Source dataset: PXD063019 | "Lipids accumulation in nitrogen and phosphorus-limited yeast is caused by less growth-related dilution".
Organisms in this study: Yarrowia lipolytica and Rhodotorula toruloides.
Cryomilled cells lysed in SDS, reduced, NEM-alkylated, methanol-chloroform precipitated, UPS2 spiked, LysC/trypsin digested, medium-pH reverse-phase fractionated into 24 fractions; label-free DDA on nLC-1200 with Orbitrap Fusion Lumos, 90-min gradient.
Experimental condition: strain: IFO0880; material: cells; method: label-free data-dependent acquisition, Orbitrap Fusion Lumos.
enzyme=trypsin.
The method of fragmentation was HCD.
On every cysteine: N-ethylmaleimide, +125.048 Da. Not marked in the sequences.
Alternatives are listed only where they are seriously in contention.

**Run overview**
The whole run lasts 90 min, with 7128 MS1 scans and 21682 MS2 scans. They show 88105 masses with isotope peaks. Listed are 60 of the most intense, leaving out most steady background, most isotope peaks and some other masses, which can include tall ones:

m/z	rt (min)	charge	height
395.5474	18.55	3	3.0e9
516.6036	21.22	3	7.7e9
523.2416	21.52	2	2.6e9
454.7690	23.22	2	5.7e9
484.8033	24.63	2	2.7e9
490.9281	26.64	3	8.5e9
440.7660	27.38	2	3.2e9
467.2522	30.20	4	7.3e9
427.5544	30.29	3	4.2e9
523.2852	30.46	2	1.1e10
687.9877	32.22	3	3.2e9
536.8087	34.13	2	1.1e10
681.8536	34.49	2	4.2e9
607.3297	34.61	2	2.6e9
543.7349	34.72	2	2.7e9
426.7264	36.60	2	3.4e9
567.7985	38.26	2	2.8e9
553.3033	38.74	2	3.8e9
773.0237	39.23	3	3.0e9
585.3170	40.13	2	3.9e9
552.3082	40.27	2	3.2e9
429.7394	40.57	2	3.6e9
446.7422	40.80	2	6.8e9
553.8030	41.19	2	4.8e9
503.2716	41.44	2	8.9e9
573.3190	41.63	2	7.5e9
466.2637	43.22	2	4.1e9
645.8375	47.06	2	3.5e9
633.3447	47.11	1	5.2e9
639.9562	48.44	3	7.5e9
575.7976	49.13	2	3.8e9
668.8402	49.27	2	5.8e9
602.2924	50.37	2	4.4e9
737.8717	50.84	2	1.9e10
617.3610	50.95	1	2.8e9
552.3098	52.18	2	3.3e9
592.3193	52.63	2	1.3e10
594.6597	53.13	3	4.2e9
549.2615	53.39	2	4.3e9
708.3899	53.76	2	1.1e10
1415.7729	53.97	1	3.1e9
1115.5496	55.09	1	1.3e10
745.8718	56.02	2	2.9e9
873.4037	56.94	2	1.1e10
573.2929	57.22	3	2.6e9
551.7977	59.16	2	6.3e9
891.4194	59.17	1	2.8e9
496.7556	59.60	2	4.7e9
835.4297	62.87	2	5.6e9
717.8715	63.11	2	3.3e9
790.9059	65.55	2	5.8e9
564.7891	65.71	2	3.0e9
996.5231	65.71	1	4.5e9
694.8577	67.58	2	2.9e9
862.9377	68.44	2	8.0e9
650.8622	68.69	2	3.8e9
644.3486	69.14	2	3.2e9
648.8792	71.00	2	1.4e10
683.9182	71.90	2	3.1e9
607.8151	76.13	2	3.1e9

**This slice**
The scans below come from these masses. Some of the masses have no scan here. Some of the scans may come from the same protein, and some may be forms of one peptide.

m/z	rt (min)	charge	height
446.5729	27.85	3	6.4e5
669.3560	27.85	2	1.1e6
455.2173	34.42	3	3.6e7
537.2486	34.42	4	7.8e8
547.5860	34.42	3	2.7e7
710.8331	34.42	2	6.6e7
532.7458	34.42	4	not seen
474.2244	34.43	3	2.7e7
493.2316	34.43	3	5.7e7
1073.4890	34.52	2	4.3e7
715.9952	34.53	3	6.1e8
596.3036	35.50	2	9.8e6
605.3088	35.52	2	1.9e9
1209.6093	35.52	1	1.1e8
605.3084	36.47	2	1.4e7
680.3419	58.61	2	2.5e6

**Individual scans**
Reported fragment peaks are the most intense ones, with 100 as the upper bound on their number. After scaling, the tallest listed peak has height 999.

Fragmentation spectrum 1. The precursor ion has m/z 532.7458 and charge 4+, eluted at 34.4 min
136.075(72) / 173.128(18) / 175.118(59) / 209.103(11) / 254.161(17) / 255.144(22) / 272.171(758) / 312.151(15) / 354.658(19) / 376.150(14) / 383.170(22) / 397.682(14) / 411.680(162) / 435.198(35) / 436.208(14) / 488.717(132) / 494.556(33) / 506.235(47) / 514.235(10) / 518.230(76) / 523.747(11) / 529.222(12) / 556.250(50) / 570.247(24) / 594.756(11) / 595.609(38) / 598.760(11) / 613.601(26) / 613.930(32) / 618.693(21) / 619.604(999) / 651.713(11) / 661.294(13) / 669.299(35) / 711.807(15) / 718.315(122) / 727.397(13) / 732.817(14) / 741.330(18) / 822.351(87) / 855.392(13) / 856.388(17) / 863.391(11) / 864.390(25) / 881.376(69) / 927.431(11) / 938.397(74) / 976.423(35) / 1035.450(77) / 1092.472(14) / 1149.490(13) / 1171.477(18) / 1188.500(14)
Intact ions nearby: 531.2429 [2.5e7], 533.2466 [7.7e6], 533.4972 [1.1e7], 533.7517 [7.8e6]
Candidate peptides: no peptide assigned

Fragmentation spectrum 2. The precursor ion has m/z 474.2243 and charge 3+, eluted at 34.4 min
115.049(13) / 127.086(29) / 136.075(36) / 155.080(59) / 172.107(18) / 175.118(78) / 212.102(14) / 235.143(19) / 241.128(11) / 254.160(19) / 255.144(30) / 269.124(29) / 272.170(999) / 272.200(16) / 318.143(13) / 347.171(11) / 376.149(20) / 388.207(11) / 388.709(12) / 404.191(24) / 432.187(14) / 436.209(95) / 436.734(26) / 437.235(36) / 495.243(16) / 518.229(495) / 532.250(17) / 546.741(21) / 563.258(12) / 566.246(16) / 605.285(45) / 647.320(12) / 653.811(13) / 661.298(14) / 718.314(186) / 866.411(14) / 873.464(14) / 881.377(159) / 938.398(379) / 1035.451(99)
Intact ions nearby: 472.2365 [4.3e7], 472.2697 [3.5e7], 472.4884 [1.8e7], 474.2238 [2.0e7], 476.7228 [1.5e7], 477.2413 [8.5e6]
Candidate peptides: {"GGPGYGERPYDPR": "99%"}
Protein: BY PROTMAP: gi|472582411|gb|EMS20097.1| transformer-SR ribonucleoprotein [Rhodosporidium toruloides NP11] gi|647402461|emb|CDR48717.1| RHTO0S19e03136g1_1 [Rhodosporidium toruloides] (FGENESH: predicted gene_13.265, A0A0K3CLN8)
What each peak is: y2 at 272.170 | b9++ at 436.209 | y1 at 175.118 | int. GP at 155.080 | y10++ at 605.285 | Y immonium at 136.075 | y2-NH3 at 255.144 | b4 at 269.124 | int. GP-CO at 127.086 | a5 at 404.191 | int. PYD at 376.149 | y2-H2O at 254.160 | y4-H2O at 532.250 | b11-H2O++ at 566.246 | y8++ at 495.243 | b3 at 212.102 | b5 at 432.187 | int. PGY at 318.143 | y11++ at 653.811 | b2 at 115.049 | y5 at 647.320 | a4 at 241.128

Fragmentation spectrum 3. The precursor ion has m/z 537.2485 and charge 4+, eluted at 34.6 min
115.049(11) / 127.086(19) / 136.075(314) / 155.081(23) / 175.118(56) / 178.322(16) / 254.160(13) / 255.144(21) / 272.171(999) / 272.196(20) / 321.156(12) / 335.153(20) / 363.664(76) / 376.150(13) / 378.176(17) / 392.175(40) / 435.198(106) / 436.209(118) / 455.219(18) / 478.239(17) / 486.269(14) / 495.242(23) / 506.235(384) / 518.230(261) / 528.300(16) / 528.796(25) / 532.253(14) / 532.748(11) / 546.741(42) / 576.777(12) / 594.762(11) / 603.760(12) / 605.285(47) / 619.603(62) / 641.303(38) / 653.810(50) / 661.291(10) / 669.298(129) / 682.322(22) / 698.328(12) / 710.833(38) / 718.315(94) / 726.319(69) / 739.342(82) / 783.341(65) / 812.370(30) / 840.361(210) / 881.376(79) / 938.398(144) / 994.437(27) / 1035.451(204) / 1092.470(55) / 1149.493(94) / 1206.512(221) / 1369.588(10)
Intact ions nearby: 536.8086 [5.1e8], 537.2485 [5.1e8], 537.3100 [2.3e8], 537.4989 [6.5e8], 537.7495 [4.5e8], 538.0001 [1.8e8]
Relative to scan 2, the neutral mass is about 725.31 Da heavier. The two peak together, so the shorter may have broken off the longer in the ion source. Recurring here: scan 2's y1, y2, y8++, y10++ and y11++. Moved by the same mass: scan 2's b2 to 840.361 (b8 here), b4 to 994.437 (b10 here).
Candidate peptides: {"RYDAYGGGPGYGERPYDPR": "99%"}
Protein: BY PROTMAP: gi|472582411|gb|EMS20097.1| transformer-SR ribonucleoprotein [Rhodosporidium toruloides NP11] gi|647402461|emb|CDR48717.1| RHTO0S19e03136g1_1 [Rhodosporidium toruloides] (FGENESH: predicted gene_13.265, A0A0K3CLN8)
What each peak is: y2 at 272.171 | b4 at 506.235 | Y immonium at 136.075 | b8 at 840.361 | b5 at 669.298 | y11+++ at 436.209 | b3 at 435.198 | y14++ at 739.342 | b6++ at 363.664 | b6 at 726.319 | b7 at 783.341 | y1 at 175.118 | y11++ at 653.810 | y10++ at 605.285 | b7++ at 392.175 | a5 at 641.303 | y13++ at 710.833 | a8 at 812.370 | b10 at 994.437 | int. GP at 155.081 | y8++ at 495.242 | y12++ at 682.322 | y2-NH3 at 255.144 | b5++ at 335.153 | int. GP-CO at 127.086 | y12+++ at 455.219 | a4 at 478.239 | y4-H2O at 532.253 | int. PYD at 376.150 | y2-H2O at 254.160 | a6 at 698.328 | y9++ at 576.777 | int. GG at 115.049 | prec-H2O++++ at 532.748

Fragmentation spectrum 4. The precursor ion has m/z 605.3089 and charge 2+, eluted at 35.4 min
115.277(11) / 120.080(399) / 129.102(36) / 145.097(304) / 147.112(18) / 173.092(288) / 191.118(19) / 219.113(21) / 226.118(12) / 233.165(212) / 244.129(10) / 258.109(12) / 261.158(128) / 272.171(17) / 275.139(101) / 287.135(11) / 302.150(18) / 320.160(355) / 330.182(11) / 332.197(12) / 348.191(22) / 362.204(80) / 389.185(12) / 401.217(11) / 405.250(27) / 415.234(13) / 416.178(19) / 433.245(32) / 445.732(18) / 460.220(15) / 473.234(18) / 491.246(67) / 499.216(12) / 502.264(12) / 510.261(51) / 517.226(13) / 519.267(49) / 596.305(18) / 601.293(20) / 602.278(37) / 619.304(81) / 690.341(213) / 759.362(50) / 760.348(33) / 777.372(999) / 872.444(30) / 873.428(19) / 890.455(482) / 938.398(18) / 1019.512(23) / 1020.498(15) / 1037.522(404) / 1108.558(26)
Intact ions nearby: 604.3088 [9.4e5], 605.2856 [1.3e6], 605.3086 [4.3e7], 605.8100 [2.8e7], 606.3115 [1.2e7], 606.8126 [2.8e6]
Candidate peptides: {"TAFLSAQETNK": "99%"}
Protein: BY PROTMAP: gi|472587195|gb|EMS24694.1| ran-specific GTPase-activating protein [Rhodosporidium toruloides NP11] gi|647394618|emb|CDR35850.1| RHTO0S01e08548g1_1 [Rhodosporidium toruloides] (FGENESH: predicted gene_2.494, A0A0K3C708)
What each peak is: y7 at 777.372 | y8 at 890.455 | y9 at 1037.522 | F immonium at 120.080 | b3 at 320.160 | a2 at 145.097 | b2 at 173.092 | y6 at 690.341 | y2 at 261.158 | y5 at 619.304 | y3 at 362.204 | y4 at 491.246 | y9-H2O++ at 510.261 | y7-H2O at 759.362 | y9++ at 519.267 | y5-NH3 at 602.278 | y1-H2O at 129.102 | y7-NH3 at 760.348 | b4 at 433.245 | y8-H2O at 872.444 | a4 at 405.250 | y10 at 1108.558 | y9-H2O at 1019.512 | int. FLS at 348.191 | int. AF at 219.113 | y5-H2O at 601.293 | int. AF-CO at 191.118 | y8-NH3 at 873.428 | int. SAQE at 416.178 | prec-H2O++ at 596.305 | y1 at 147.112 | y8++ at 445.732 | y4-H2O at 473.234 | b3-H2O at 302.150 | y9-NH3 at 1020.498 | b4-H2O at 415.234 | int. AFL at 332.197 | b5-H2O at 502.264 | int. QE at 258.109 | int. SAQ at 287.135 | int. FLS-H2O at 330.182 | y2-NH3 at 244.129

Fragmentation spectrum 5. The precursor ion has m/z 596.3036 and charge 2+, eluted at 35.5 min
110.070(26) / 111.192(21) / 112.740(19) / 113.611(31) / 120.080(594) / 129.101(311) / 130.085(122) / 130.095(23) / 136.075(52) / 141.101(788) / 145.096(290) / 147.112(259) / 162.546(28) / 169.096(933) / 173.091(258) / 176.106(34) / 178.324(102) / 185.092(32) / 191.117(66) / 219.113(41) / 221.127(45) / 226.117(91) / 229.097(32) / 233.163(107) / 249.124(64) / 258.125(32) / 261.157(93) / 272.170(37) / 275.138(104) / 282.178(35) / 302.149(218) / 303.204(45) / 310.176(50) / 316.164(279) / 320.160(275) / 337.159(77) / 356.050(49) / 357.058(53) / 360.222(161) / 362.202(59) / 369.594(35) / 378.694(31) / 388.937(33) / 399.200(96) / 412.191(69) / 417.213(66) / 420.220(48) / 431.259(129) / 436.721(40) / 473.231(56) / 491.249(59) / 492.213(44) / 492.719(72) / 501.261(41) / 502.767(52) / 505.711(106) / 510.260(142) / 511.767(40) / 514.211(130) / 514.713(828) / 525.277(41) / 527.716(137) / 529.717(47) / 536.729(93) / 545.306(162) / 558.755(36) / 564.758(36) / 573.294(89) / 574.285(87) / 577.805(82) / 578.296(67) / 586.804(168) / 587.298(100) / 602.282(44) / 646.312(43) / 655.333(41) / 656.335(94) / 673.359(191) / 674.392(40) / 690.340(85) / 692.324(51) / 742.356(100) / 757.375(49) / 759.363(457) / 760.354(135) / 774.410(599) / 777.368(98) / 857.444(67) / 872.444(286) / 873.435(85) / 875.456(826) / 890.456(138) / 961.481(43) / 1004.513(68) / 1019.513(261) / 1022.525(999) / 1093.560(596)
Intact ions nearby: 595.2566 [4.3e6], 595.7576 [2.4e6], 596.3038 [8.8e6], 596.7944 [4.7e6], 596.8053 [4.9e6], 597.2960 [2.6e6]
Against scan 4, the neutral mass is about 18.01 Da lighter. The peaks in common include that scan's b2, b3, y1, y2, y3, y4 and y6. Moved by the same mass, divided by the ion's charge: scan 4's y7 to 759.363, y8 to 872.444, y8++ to 436.721, y9 to 1019.513, y9++ to 510.260.
Candidate peptides: {"TAFLS(-h2o)AQETNK": "90%"}
Protein: BY PROTMAP: gi|472587195|gb|EMS24694.1| ran-specific GTPase-activating protein [Rhodosporidium toruloides NP11] gi|647394618|emb|CDR35850.1| RHTO0S01e08548g1_1 [Rhodosporidium toruloides] (FGENESH: predicted gene_2.494, A0A0K3C708)
What each peak is: F immonium at 120.080 | y7 at 759.363 | y1-H2O at 129.101 | a2 at 145.096 | y8 at 872.444 | b3 at 320.160 | y9 at 1019.513 | y1 at 147.112 | b2 at 173.091 | b3-H2O at 302.149 | a6 at 545.306 | y9++ at 510.260 | y1-NH3 at 130.085 | prec-H2O++ at 587.298 | y2 at 261.157 | b6 at 573.294 | y6 at 690.340 | y6-NH3++ at 337.159 | y4 at 491.249 | y3 at 362.202 | y4-H2O at 473.231 | y5-NH3 at 602.282 | y9-H2O++ at 501.261 | y8++ at 436.721

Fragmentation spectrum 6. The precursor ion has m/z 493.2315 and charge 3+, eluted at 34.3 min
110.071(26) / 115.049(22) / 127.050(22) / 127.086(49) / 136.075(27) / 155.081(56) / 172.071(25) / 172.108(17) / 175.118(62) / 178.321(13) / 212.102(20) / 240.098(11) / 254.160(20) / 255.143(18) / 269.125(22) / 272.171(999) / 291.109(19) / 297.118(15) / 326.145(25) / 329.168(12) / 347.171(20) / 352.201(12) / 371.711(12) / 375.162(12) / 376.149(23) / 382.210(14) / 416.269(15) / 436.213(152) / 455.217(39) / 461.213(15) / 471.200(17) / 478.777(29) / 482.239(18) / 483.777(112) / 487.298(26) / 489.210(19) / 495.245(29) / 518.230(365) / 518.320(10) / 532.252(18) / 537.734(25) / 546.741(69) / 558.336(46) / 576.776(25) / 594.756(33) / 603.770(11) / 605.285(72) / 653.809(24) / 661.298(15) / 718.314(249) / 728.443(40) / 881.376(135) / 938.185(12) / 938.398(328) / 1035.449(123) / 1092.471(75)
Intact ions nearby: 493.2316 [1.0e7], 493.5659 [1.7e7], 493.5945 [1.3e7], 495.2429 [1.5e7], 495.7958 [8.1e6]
Relative to scan 2, this peptide measures about 57.02 Da heavier. The two peak together, so the shorter may have broken off the longer in the ion source. Shared peaks include scan 2's b2, y1, y2, y8++, y10++ and y11++. Moved by the same mass: scan 2's b3 to 269.125 (b4 here), b4 to 326.145 (b5 here), b5 to 489.210 (b6 here).
Candidate peptides: {"GGGPGYGERPYDPR": "99%"}
Protein: BY PROTMAP: gi|472582411|gb|EMS20097.1| transformer-SR ribonucleoprotein [Rhodosporidium toruloides NP11] gi|647402461|emb|CDR48717.1| RHTO0S19e03136g1_1 [Rhodosporidium toruloides] (FGENESH: predicted gene_13.265, A0A0K3CLN8)
What each peak is: y2 at 272.171 | y11+++ at 436.213 | y10++ at 605.285 | y1 at 175.118 | y12+++ at 455.217 | b12-H2O++ at 594.756 | y8++ at 495.245 | Y immonium at 136.075 | b11-NH3++ at 537.734 | b5 at 326.145 | b3 at 172.071 | y9++ at 576.776 | y11++ at 653.809 | int. PYD at 376.149 | b2 at 115.049 | b4 at 269.125 | y2-H2O at 254.160 | int. GGP at 212.102 | b6 at 489.210 | y2-NH3 at 255.143 | y4-H2O at 532.252 | b6-H2O at 471.200 | a6 at 461.213 | b12++ at 603.770

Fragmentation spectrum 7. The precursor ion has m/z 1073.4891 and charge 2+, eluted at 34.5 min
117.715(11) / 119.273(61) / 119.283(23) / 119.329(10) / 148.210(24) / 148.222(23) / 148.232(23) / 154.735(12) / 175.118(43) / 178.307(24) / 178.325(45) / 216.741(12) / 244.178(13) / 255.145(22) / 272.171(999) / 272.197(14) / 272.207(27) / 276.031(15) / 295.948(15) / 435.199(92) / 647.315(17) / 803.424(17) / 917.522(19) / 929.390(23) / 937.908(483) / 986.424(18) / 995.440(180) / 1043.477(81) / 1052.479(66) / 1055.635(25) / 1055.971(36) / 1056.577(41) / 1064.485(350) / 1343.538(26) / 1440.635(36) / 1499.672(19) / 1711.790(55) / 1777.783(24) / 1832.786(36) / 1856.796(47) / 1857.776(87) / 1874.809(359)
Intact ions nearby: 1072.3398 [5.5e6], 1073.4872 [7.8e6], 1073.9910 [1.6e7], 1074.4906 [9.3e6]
Same neutral mass as scan 3, in a different charge state and at about the same time. The peaks in common include scan 3's b3, y1 and y2.
Candidate peptides: {"RYDAYGGGPGYGERPYDPR": "90%"}
Protein: BY PROTMAP: gi|472582411|gb|EMS20097.1| transformer-SR ribonucleoprotein [Rhodosporidium toruloides NP11] gi|647402461|emb|CDR48717.1| RHTO0S19e03136g1_1 [Rhodosporidium toruloides] (FGENESH: predicted gene_13.265, A0A0K3CLN8)
What each peak is: y2 at 272.171 | b17++ at 937.908 | b17 at 1874.809 | prec-H2O++ at 1064.485 | y18++ at 995.440 | b3 at 435.199 | b17-NH3 at 1857.776 | y16 at 1711.790 | b17-H2O at 1856.796 | y1 at 175.118 | b17-NH3++ at 929.390 | y2-NH3 at 255.145 | b14 at 1499.672 | b18++ at 986.424 | y5 at 647.315 | y6 at 803.424

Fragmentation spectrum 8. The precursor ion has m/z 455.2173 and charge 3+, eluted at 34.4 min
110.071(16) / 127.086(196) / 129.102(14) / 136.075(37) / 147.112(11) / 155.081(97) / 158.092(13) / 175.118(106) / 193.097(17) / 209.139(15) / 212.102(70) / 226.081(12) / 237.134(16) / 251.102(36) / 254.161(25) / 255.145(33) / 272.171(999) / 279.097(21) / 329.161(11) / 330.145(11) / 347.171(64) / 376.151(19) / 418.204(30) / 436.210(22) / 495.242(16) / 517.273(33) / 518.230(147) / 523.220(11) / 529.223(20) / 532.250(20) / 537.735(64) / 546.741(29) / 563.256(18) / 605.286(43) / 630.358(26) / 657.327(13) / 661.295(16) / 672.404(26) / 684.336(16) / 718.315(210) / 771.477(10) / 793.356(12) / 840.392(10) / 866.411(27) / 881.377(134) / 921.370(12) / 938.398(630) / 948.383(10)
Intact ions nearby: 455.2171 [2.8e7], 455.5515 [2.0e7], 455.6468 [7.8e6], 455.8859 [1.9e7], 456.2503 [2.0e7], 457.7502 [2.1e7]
Relative to scan 2, the neutral mass is about 57.02 Da lighter. The two peak together, so the shorter may have broken off the longer in the ion source. The peaks in common include that scan's y1, y2, y8++ and y10++. Shifted by that mass: that scan's b3 to 155.081 (b2 here), b4 to 212.102 (b3 here).
Candidate peptides: {"GPGYGERPYDPR": "80%"}
Protein: BY PROTMAP: gi|472582411|gb|EMS20097.1| transformer-SR ribonucleoprotein [Rhodosporidium toruloides NP11] gi|647402461|emb|CDR48717.1| RHTO0S19e03136g1_1 [Rhodosporidium toruloides] (FGENESH: predicted gene_13.265, A0A0K3CLN8), if the peptide is right
What each peak is: y2 at 272.171 | a2 at 127.086 | y1 at 175.118 | b2 at 155.081 | b3 at 212.102 | b10-H2O++ at 537.735 | y10++ at 605.286 | Y immonium at 136.075 | int. YD-CO at 251.102 | y2-NH3 at 255.145 | b10++ at 546.741 | y2-H2O at 254.161 | y11+++ at 436.210 | int. YD at 279.097 | y4-H2O at 532.250 | int. PYD at 376.151 | y8++ at 495.242 | y1-NH3 at 158.092

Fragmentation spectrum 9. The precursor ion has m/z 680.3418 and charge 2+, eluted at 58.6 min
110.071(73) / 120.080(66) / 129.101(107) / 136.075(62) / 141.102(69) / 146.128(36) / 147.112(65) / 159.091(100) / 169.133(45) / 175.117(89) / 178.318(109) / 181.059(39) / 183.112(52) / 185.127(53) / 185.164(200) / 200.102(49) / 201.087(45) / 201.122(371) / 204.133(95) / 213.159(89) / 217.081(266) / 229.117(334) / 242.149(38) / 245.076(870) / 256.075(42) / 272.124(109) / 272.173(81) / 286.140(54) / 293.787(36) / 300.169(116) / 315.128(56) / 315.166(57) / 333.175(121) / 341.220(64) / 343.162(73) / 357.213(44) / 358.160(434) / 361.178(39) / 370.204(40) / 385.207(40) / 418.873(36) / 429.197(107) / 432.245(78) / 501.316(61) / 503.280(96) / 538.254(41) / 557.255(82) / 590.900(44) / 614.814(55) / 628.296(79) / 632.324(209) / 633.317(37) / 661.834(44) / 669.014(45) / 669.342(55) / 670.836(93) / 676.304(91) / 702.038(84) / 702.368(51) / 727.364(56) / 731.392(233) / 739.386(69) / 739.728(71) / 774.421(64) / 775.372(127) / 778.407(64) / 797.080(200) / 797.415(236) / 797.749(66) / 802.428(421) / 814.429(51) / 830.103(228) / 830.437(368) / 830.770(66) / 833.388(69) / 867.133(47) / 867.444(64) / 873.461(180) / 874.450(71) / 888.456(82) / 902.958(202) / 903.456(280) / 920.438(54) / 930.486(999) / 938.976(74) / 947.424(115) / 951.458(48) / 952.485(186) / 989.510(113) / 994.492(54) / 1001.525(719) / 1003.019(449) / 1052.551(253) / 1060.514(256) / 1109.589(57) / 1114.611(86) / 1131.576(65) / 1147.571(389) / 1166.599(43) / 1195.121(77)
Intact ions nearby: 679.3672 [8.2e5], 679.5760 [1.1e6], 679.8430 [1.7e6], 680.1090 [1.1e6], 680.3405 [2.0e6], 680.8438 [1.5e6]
Candidate peptides: {"DELAGAAVEAVEGK via the M+1 peak": "99%"}
Protein: ATP-dependent RNA helicase (FGENESH: predicted gene_8.487, A0A0K3CNN5)
What each peak is: y10 at 930.486 | b2 at 245.076 | y11 at 1001.525 | b3 at 358.160 | y8 at 802.428 | a2 at 217.081 | y7 at 731.392 | y6 at 632.324 | y9 at 873.461 | y3 at 333.175 | b4 at 429.197 | y1-H2O at 129.101 | y5 at 503.280 | y2 at 204.133 | prec-H2O++ at 670.836 | y12 at 1114.611 | b6 at 557.255 | b7 at 628.296 | y4 at 432.245 | y1 at 147.112 | y3-H2O at 315.166 | b8 at 727.364 | int. VEG at 286.140 | int. AGA at 200.102 | int. LAG at 242.149

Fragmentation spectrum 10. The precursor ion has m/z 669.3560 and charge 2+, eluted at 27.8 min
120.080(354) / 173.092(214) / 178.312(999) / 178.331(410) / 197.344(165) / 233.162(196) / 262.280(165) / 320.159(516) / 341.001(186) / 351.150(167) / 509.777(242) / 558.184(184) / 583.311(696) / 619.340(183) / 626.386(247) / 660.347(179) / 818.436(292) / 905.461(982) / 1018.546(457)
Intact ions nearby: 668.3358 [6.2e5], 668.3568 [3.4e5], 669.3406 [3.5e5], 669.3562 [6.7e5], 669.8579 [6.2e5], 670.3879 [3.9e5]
Relative to scan 4, the neutral mass is about 128.09 Da heavier. Shared peaks include scan 4's b2 and b3. Shifted by that mass, divided by the ion's charge: that scan's y4 to 619.340 (y5 here), y6 to 818.436 (y7 here), y7 to 905.461 (y8 here), y8 to 1018.546 (y9 here), y8++ to 509.777 (y9++ here).
Candidate peptides: {"TAFLSAQETNKK": "90%"}
Protein: BY PROTMAP: gi|472587195|gb|EMS24694.1| ran-specific GTPase-activating protein [Rhodosporidium toruloides NP11] gi|647394618|emb|CDR35850.1| RHTO0S01e08548g1_1 [Rhodosporidium toruloides] (FGENESH: predicted gene_2.494, A0A0K3C708)
What each peak is: y8 at 905.461 | y10++ at 583.311 | b3 at 320.159 | y9 at 1018.546 | F immonium at 120.080 | y7 at 818.436 | y9++ at 509.777 | b2 at 173.092 | y5 at 619.340 | prec-H2O++ at 660.347

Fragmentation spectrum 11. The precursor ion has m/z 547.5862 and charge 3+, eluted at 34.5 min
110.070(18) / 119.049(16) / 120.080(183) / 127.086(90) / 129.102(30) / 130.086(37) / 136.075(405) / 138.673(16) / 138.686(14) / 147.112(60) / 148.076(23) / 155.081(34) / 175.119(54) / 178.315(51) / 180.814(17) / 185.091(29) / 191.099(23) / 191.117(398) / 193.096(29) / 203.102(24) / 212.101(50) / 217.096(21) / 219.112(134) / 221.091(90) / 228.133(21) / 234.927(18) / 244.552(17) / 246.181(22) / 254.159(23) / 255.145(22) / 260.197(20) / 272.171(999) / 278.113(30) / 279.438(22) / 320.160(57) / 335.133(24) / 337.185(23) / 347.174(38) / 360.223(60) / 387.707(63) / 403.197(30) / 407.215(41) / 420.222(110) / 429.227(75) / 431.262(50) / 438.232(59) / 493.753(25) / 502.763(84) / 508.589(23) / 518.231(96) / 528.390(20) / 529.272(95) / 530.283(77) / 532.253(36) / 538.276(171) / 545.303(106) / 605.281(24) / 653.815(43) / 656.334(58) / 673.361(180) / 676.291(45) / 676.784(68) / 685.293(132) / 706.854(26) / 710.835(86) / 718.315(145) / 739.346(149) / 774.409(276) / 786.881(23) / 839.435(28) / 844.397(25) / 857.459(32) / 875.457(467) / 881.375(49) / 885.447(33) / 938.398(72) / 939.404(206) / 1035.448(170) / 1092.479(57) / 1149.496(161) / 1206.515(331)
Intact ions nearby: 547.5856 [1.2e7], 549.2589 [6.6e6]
Compared with scan 6, the neutral mass is about 163.06 Da heavier. The two peak together, so the shorter may have broken off the longer in the ion source. The peaks in common include scan 6's y1, y2, y10++ and y11++. Moved by the same mass, divided by the ion's charge: that scan's b2 to 278.113 (b3 here), b3 to 335.133 (b4 here), b12++ to 685.293 (b13++ here).
Candidate peptides: {"YGGGPGYGERPYDPR": "99%"}
Protein: BY PROTMAP: gi|472582411|gb|EMS20097.1| transformer-SR ribonucleoprotein [Rhodosporidium toruloides NP11] gi|647402461|emb|CDR48717.1| RHTO0S19e03136g1_1 [Rhodosporidium toruloides] (FGENESH: predicted gene_13.265, A0A0K3CLN8)
What each peak is: y2 at 272.171 | Y immonium at 136.075 | y14++ at 739.346 | b13++ at 685.293 | b2 at 221.091 | y13++ at 710.835 | b13-NH3++ at 676.784 | y1 at 175.119 | int. GGP at 212.101 | b13-H2O++ at 676.291 | y11++ at 653.815 | y4-H2O at 532.253 | b3 at 278.113 | a2 at 193.096 | b4 at 335.133 | y10++ at 605.281 | y2-H2O at 254.159 | y2-NH3 at 255.145

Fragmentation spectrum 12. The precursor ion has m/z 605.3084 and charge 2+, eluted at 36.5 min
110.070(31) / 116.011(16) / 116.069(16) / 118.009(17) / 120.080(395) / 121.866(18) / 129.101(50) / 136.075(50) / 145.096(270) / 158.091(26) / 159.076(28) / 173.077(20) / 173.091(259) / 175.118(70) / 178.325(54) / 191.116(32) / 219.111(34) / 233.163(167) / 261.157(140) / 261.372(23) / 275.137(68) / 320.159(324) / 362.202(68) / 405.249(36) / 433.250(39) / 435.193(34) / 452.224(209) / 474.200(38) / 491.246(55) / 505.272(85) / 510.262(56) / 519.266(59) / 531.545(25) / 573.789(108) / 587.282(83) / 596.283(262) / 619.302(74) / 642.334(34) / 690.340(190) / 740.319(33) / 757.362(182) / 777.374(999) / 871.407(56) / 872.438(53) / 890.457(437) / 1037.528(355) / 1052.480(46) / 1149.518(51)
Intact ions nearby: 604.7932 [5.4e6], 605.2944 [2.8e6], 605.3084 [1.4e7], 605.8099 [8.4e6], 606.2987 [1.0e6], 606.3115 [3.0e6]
Same precursor as scan 4. Recurring here: that scan's y3, y4, y5, y6, y7, y8, y9 and y9++.
Candidate peptides: {"TAFLSAQETNK": "99%"}
Protein: BY PROTMAP: gi|472587195|gb|EMS24694.1| ran-specific GTPase-activating protein [Rhodosporidium toruloides NP11] gi|647394618|emb|CDR35850.1| RHTO0S01e08548g1_1 [Rhodosporidium toruloides] (FGENESH: predicted gene_2.494, A0A0K3C708)
What each peak is: y7 at 777.374 | y8 at 890.457 | F immonium at 120.080 | y9 at 1037.528 | b3 at 320.159 | a2 at 145.096 | b2 at 173.091 | y6 at 690.340 | y2 at 261.157 | y5 at 619.302 | y3 at 362.202 | y9++ at 519.266 | y9-H2O++ at 510.262 | y4 at 491.246 | y8-H2O at 872.438 | y1-H2O at 129.101 | b4 at 433.250 | a4 at 405.249 | int. AF at 219.111 | int. AF-CO at 191.116 | int. SA at 159.076
Probable co-eluting peptide: RGEWIDNYR (2+, m/z 604.79): y1 at 175.118 | y3 at 452.224 | b5 at 642.334 | b6 at 757.362 | b7 at 871.407 | y8 at 1052.480

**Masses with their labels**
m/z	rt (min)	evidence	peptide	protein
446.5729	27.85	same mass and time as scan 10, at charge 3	TAFLSAQETNKK	BY PROTMAP: gi|472587195|gb|EMS24694.1| ran-specific GTPase-activating protein [Rhodosporidium toruloides NP11] gi|647394618|emb|CDR35850.1| RHTO0S01e08548g1_1 [Rhodosporidium toruloides] (A0A0K3C708)
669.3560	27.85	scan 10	TAFLSAQETNKK	BY PROTMAP: gi|472587195|gb|EMS24694.1| ran-specific GTPase-activating protein [Rhodosporidium toruloides NP11] gi|647394618|emb|CDR35850.1| RHTO0S01e08548g1_1 [Rhodosporidium toruloides] (A0A0K3C708)
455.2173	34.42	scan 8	GPGYGERPYDPR (uncertain)	BY PROTMAP: gi|472582411|gb|EMS20097.1| transformer-SR ribonucleoprotein [Rhodosporidium toruloides NP11] gi|647402461|emb|CDR48717.1| RHTO0S19e03136g1_1 [Rhodosporidium toruloides] (A0A0K3CLN8), if the peptide is right
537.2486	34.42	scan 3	RYDAYGGGPGYGERPYDPR	BY PROTMAP: gi|472582411|gb|EMS20097.1| transformer-SR ribonucleoprotein [Rhodosporidium toruloides NP11] gi|647402461|emb|CDR48717.1| RHTO0S19e03136g1_1 [Rhodosporidium toruloides] (A0A0K3CLN8)
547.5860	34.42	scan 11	YGGGPGYGERPYDPR	BY PROTMAP: gi|472582411|gb|EMS20097.1| transformer-SR ribonucleoprotein [Rhodosporidium toruloides NP11] gi|647402461|emb|CDR48717.1| RHTO0S19e03136g1_1 [Rhodosporidium toruloides] (A0A0K3CLN8)
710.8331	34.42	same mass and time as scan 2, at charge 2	GGPGYGERPYDPR	BY PROTMAP: gi|472582411|gb|EMS20097.1| transformer-SR ribonucleoprotein [Rhodosporidium toruloides NP11] gi|647402461|emb|CDR48717.1| RHTO0S19e03136g1_1 [Rhodosporidium toruloides] (A0A0K3CLN8)
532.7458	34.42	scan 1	unknown	-
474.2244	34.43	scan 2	GGPGYGERPYDPR	BY PROTMAP: gi|472582411|gb|EMS20097.1| transformer-SR ribonucleoprotein [Rhodosporidium toruloides NP11] gi|647402461|emb|CDR48717.1| RHTO0S19e03136g1_1 [Rhodosporidium toruloides] (A0A0K3CLN8)
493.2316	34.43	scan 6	GGGPGYGERPYDPR	BY PROTMAP: gi|472582411|gb|EMS20097.1| transformer-SR ribonucleoprotein [Rhodosporidium toruloides NP11] gi|647402461|emb|CDR48717.1| RHTO0S19e03136g1_1 [Rhodosporidium toruloides] (A0A0K3CLN8)
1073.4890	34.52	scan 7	RYDAYGGGPGYGERPYDPR	BY PROTMAP: gi|472582411|gb|EMS20097.1| transformer-SR ribonucleoprotein [Rhodosporidium toruloides NP11] gi|647402461|emb|CDR48717.1| RHTO0S19e03136g1_1 [Rhodosporidium toruloides] (A0A0K3CLN8)
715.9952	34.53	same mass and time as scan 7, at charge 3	RYDAYGGGPGYGERPYDPR	BY PROTMAP: gi|472582411|gb|EMS20097.1| transformer-SR ribonucleoprotein [Rhodosporidium toruloides NP11] gi|647402461|emb|CDR48717.1| RHTO0S19e03136g1_1 [Rhodosporidium toruloides] (A0A0K3CLN8)
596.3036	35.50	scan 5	TAFLS(-h2o)AQETNK	BY PROTMAP: gi|472587195|gb|EMS24694.1| ran-specific GTPase-activating protein [Rhodosporidium toruloides NP11] gi|647394618|emb|CDR35850.1| RHTO0S01e08548g1_1 [Rhodosporidium toruloides] (A0A0K3C708)
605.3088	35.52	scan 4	TAFLSAQETNK	BY PROTMAP: gi|472587195|gb|EMS24694.1| ran-specific GTPase-activating protein [Rhodosporidium toruloides NP11] gi|647394618|emb|CDR35850.1| RHTO0S01e08548g1_1 [Rhodosporidium toruloides] (A0A0K3C708)
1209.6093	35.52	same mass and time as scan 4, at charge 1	TAFLSAQETNK	BY PROTMAP: gi|472587195|gb|EMS24694.1| ran-specific GTPase-activating protein [Rhodosporidium toruloides NP11] gi|647394618|emb|CDR35850.1| RHTO0S01e08548g1_1 [Rhodosporidium toruloides] (A0A0K3C708)
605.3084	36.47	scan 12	TAFLSAQETNK	BY PROTMAP: gi|472587195|gb|EMS24694.1| ran-specific GTPase-activating protein [Rhodosporidium toruloides NP11] gi|647394618|emb|CDR35850.1| RHTO0S01e08548g1_1 [Rhodosporidium toruloides] (A0A0K3C708)
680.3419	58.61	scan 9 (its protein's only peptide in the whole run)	DELAGAAVEAVEGK via the M+1 peak	ATP-dependent RNA helicase (A0A0K3CNN5) (rests on one peptide)

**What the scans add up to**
- Scans 2, 3, 6, 7 and 11: 4 peptides of BY PROTMAP: gi|472582411|gb|EMS20097.1| transformer-SR ribonucleoprotein [Rhodosporidium toruloides NP11] gi|647402461|emb|CDR48717.1| RHTO0S19e03136g1_1 [Rhodosporidium toruloides] (FGENESH: predicted gene_13.265, A0A0K3CLN8). These scans cover residues 156-174 of its 265 residues. Scan 8 may belong here too.
- Scans 4, 5, 10 and 12: 2 peptides of BY PROTMAP: gi|472587195|gb|EMS24694.1| ran-specific GTPase-activating protein [Rhodosporidium toruloides NP11] gi|647394618|emb|CDR35850.1| RHTO0S01e08548g1_1 [Rhodosporidium toruloides] (FGENESH: predicted gene_2.494, A0A0K3C708). These scans cover residues 144-155 of its 257 residues.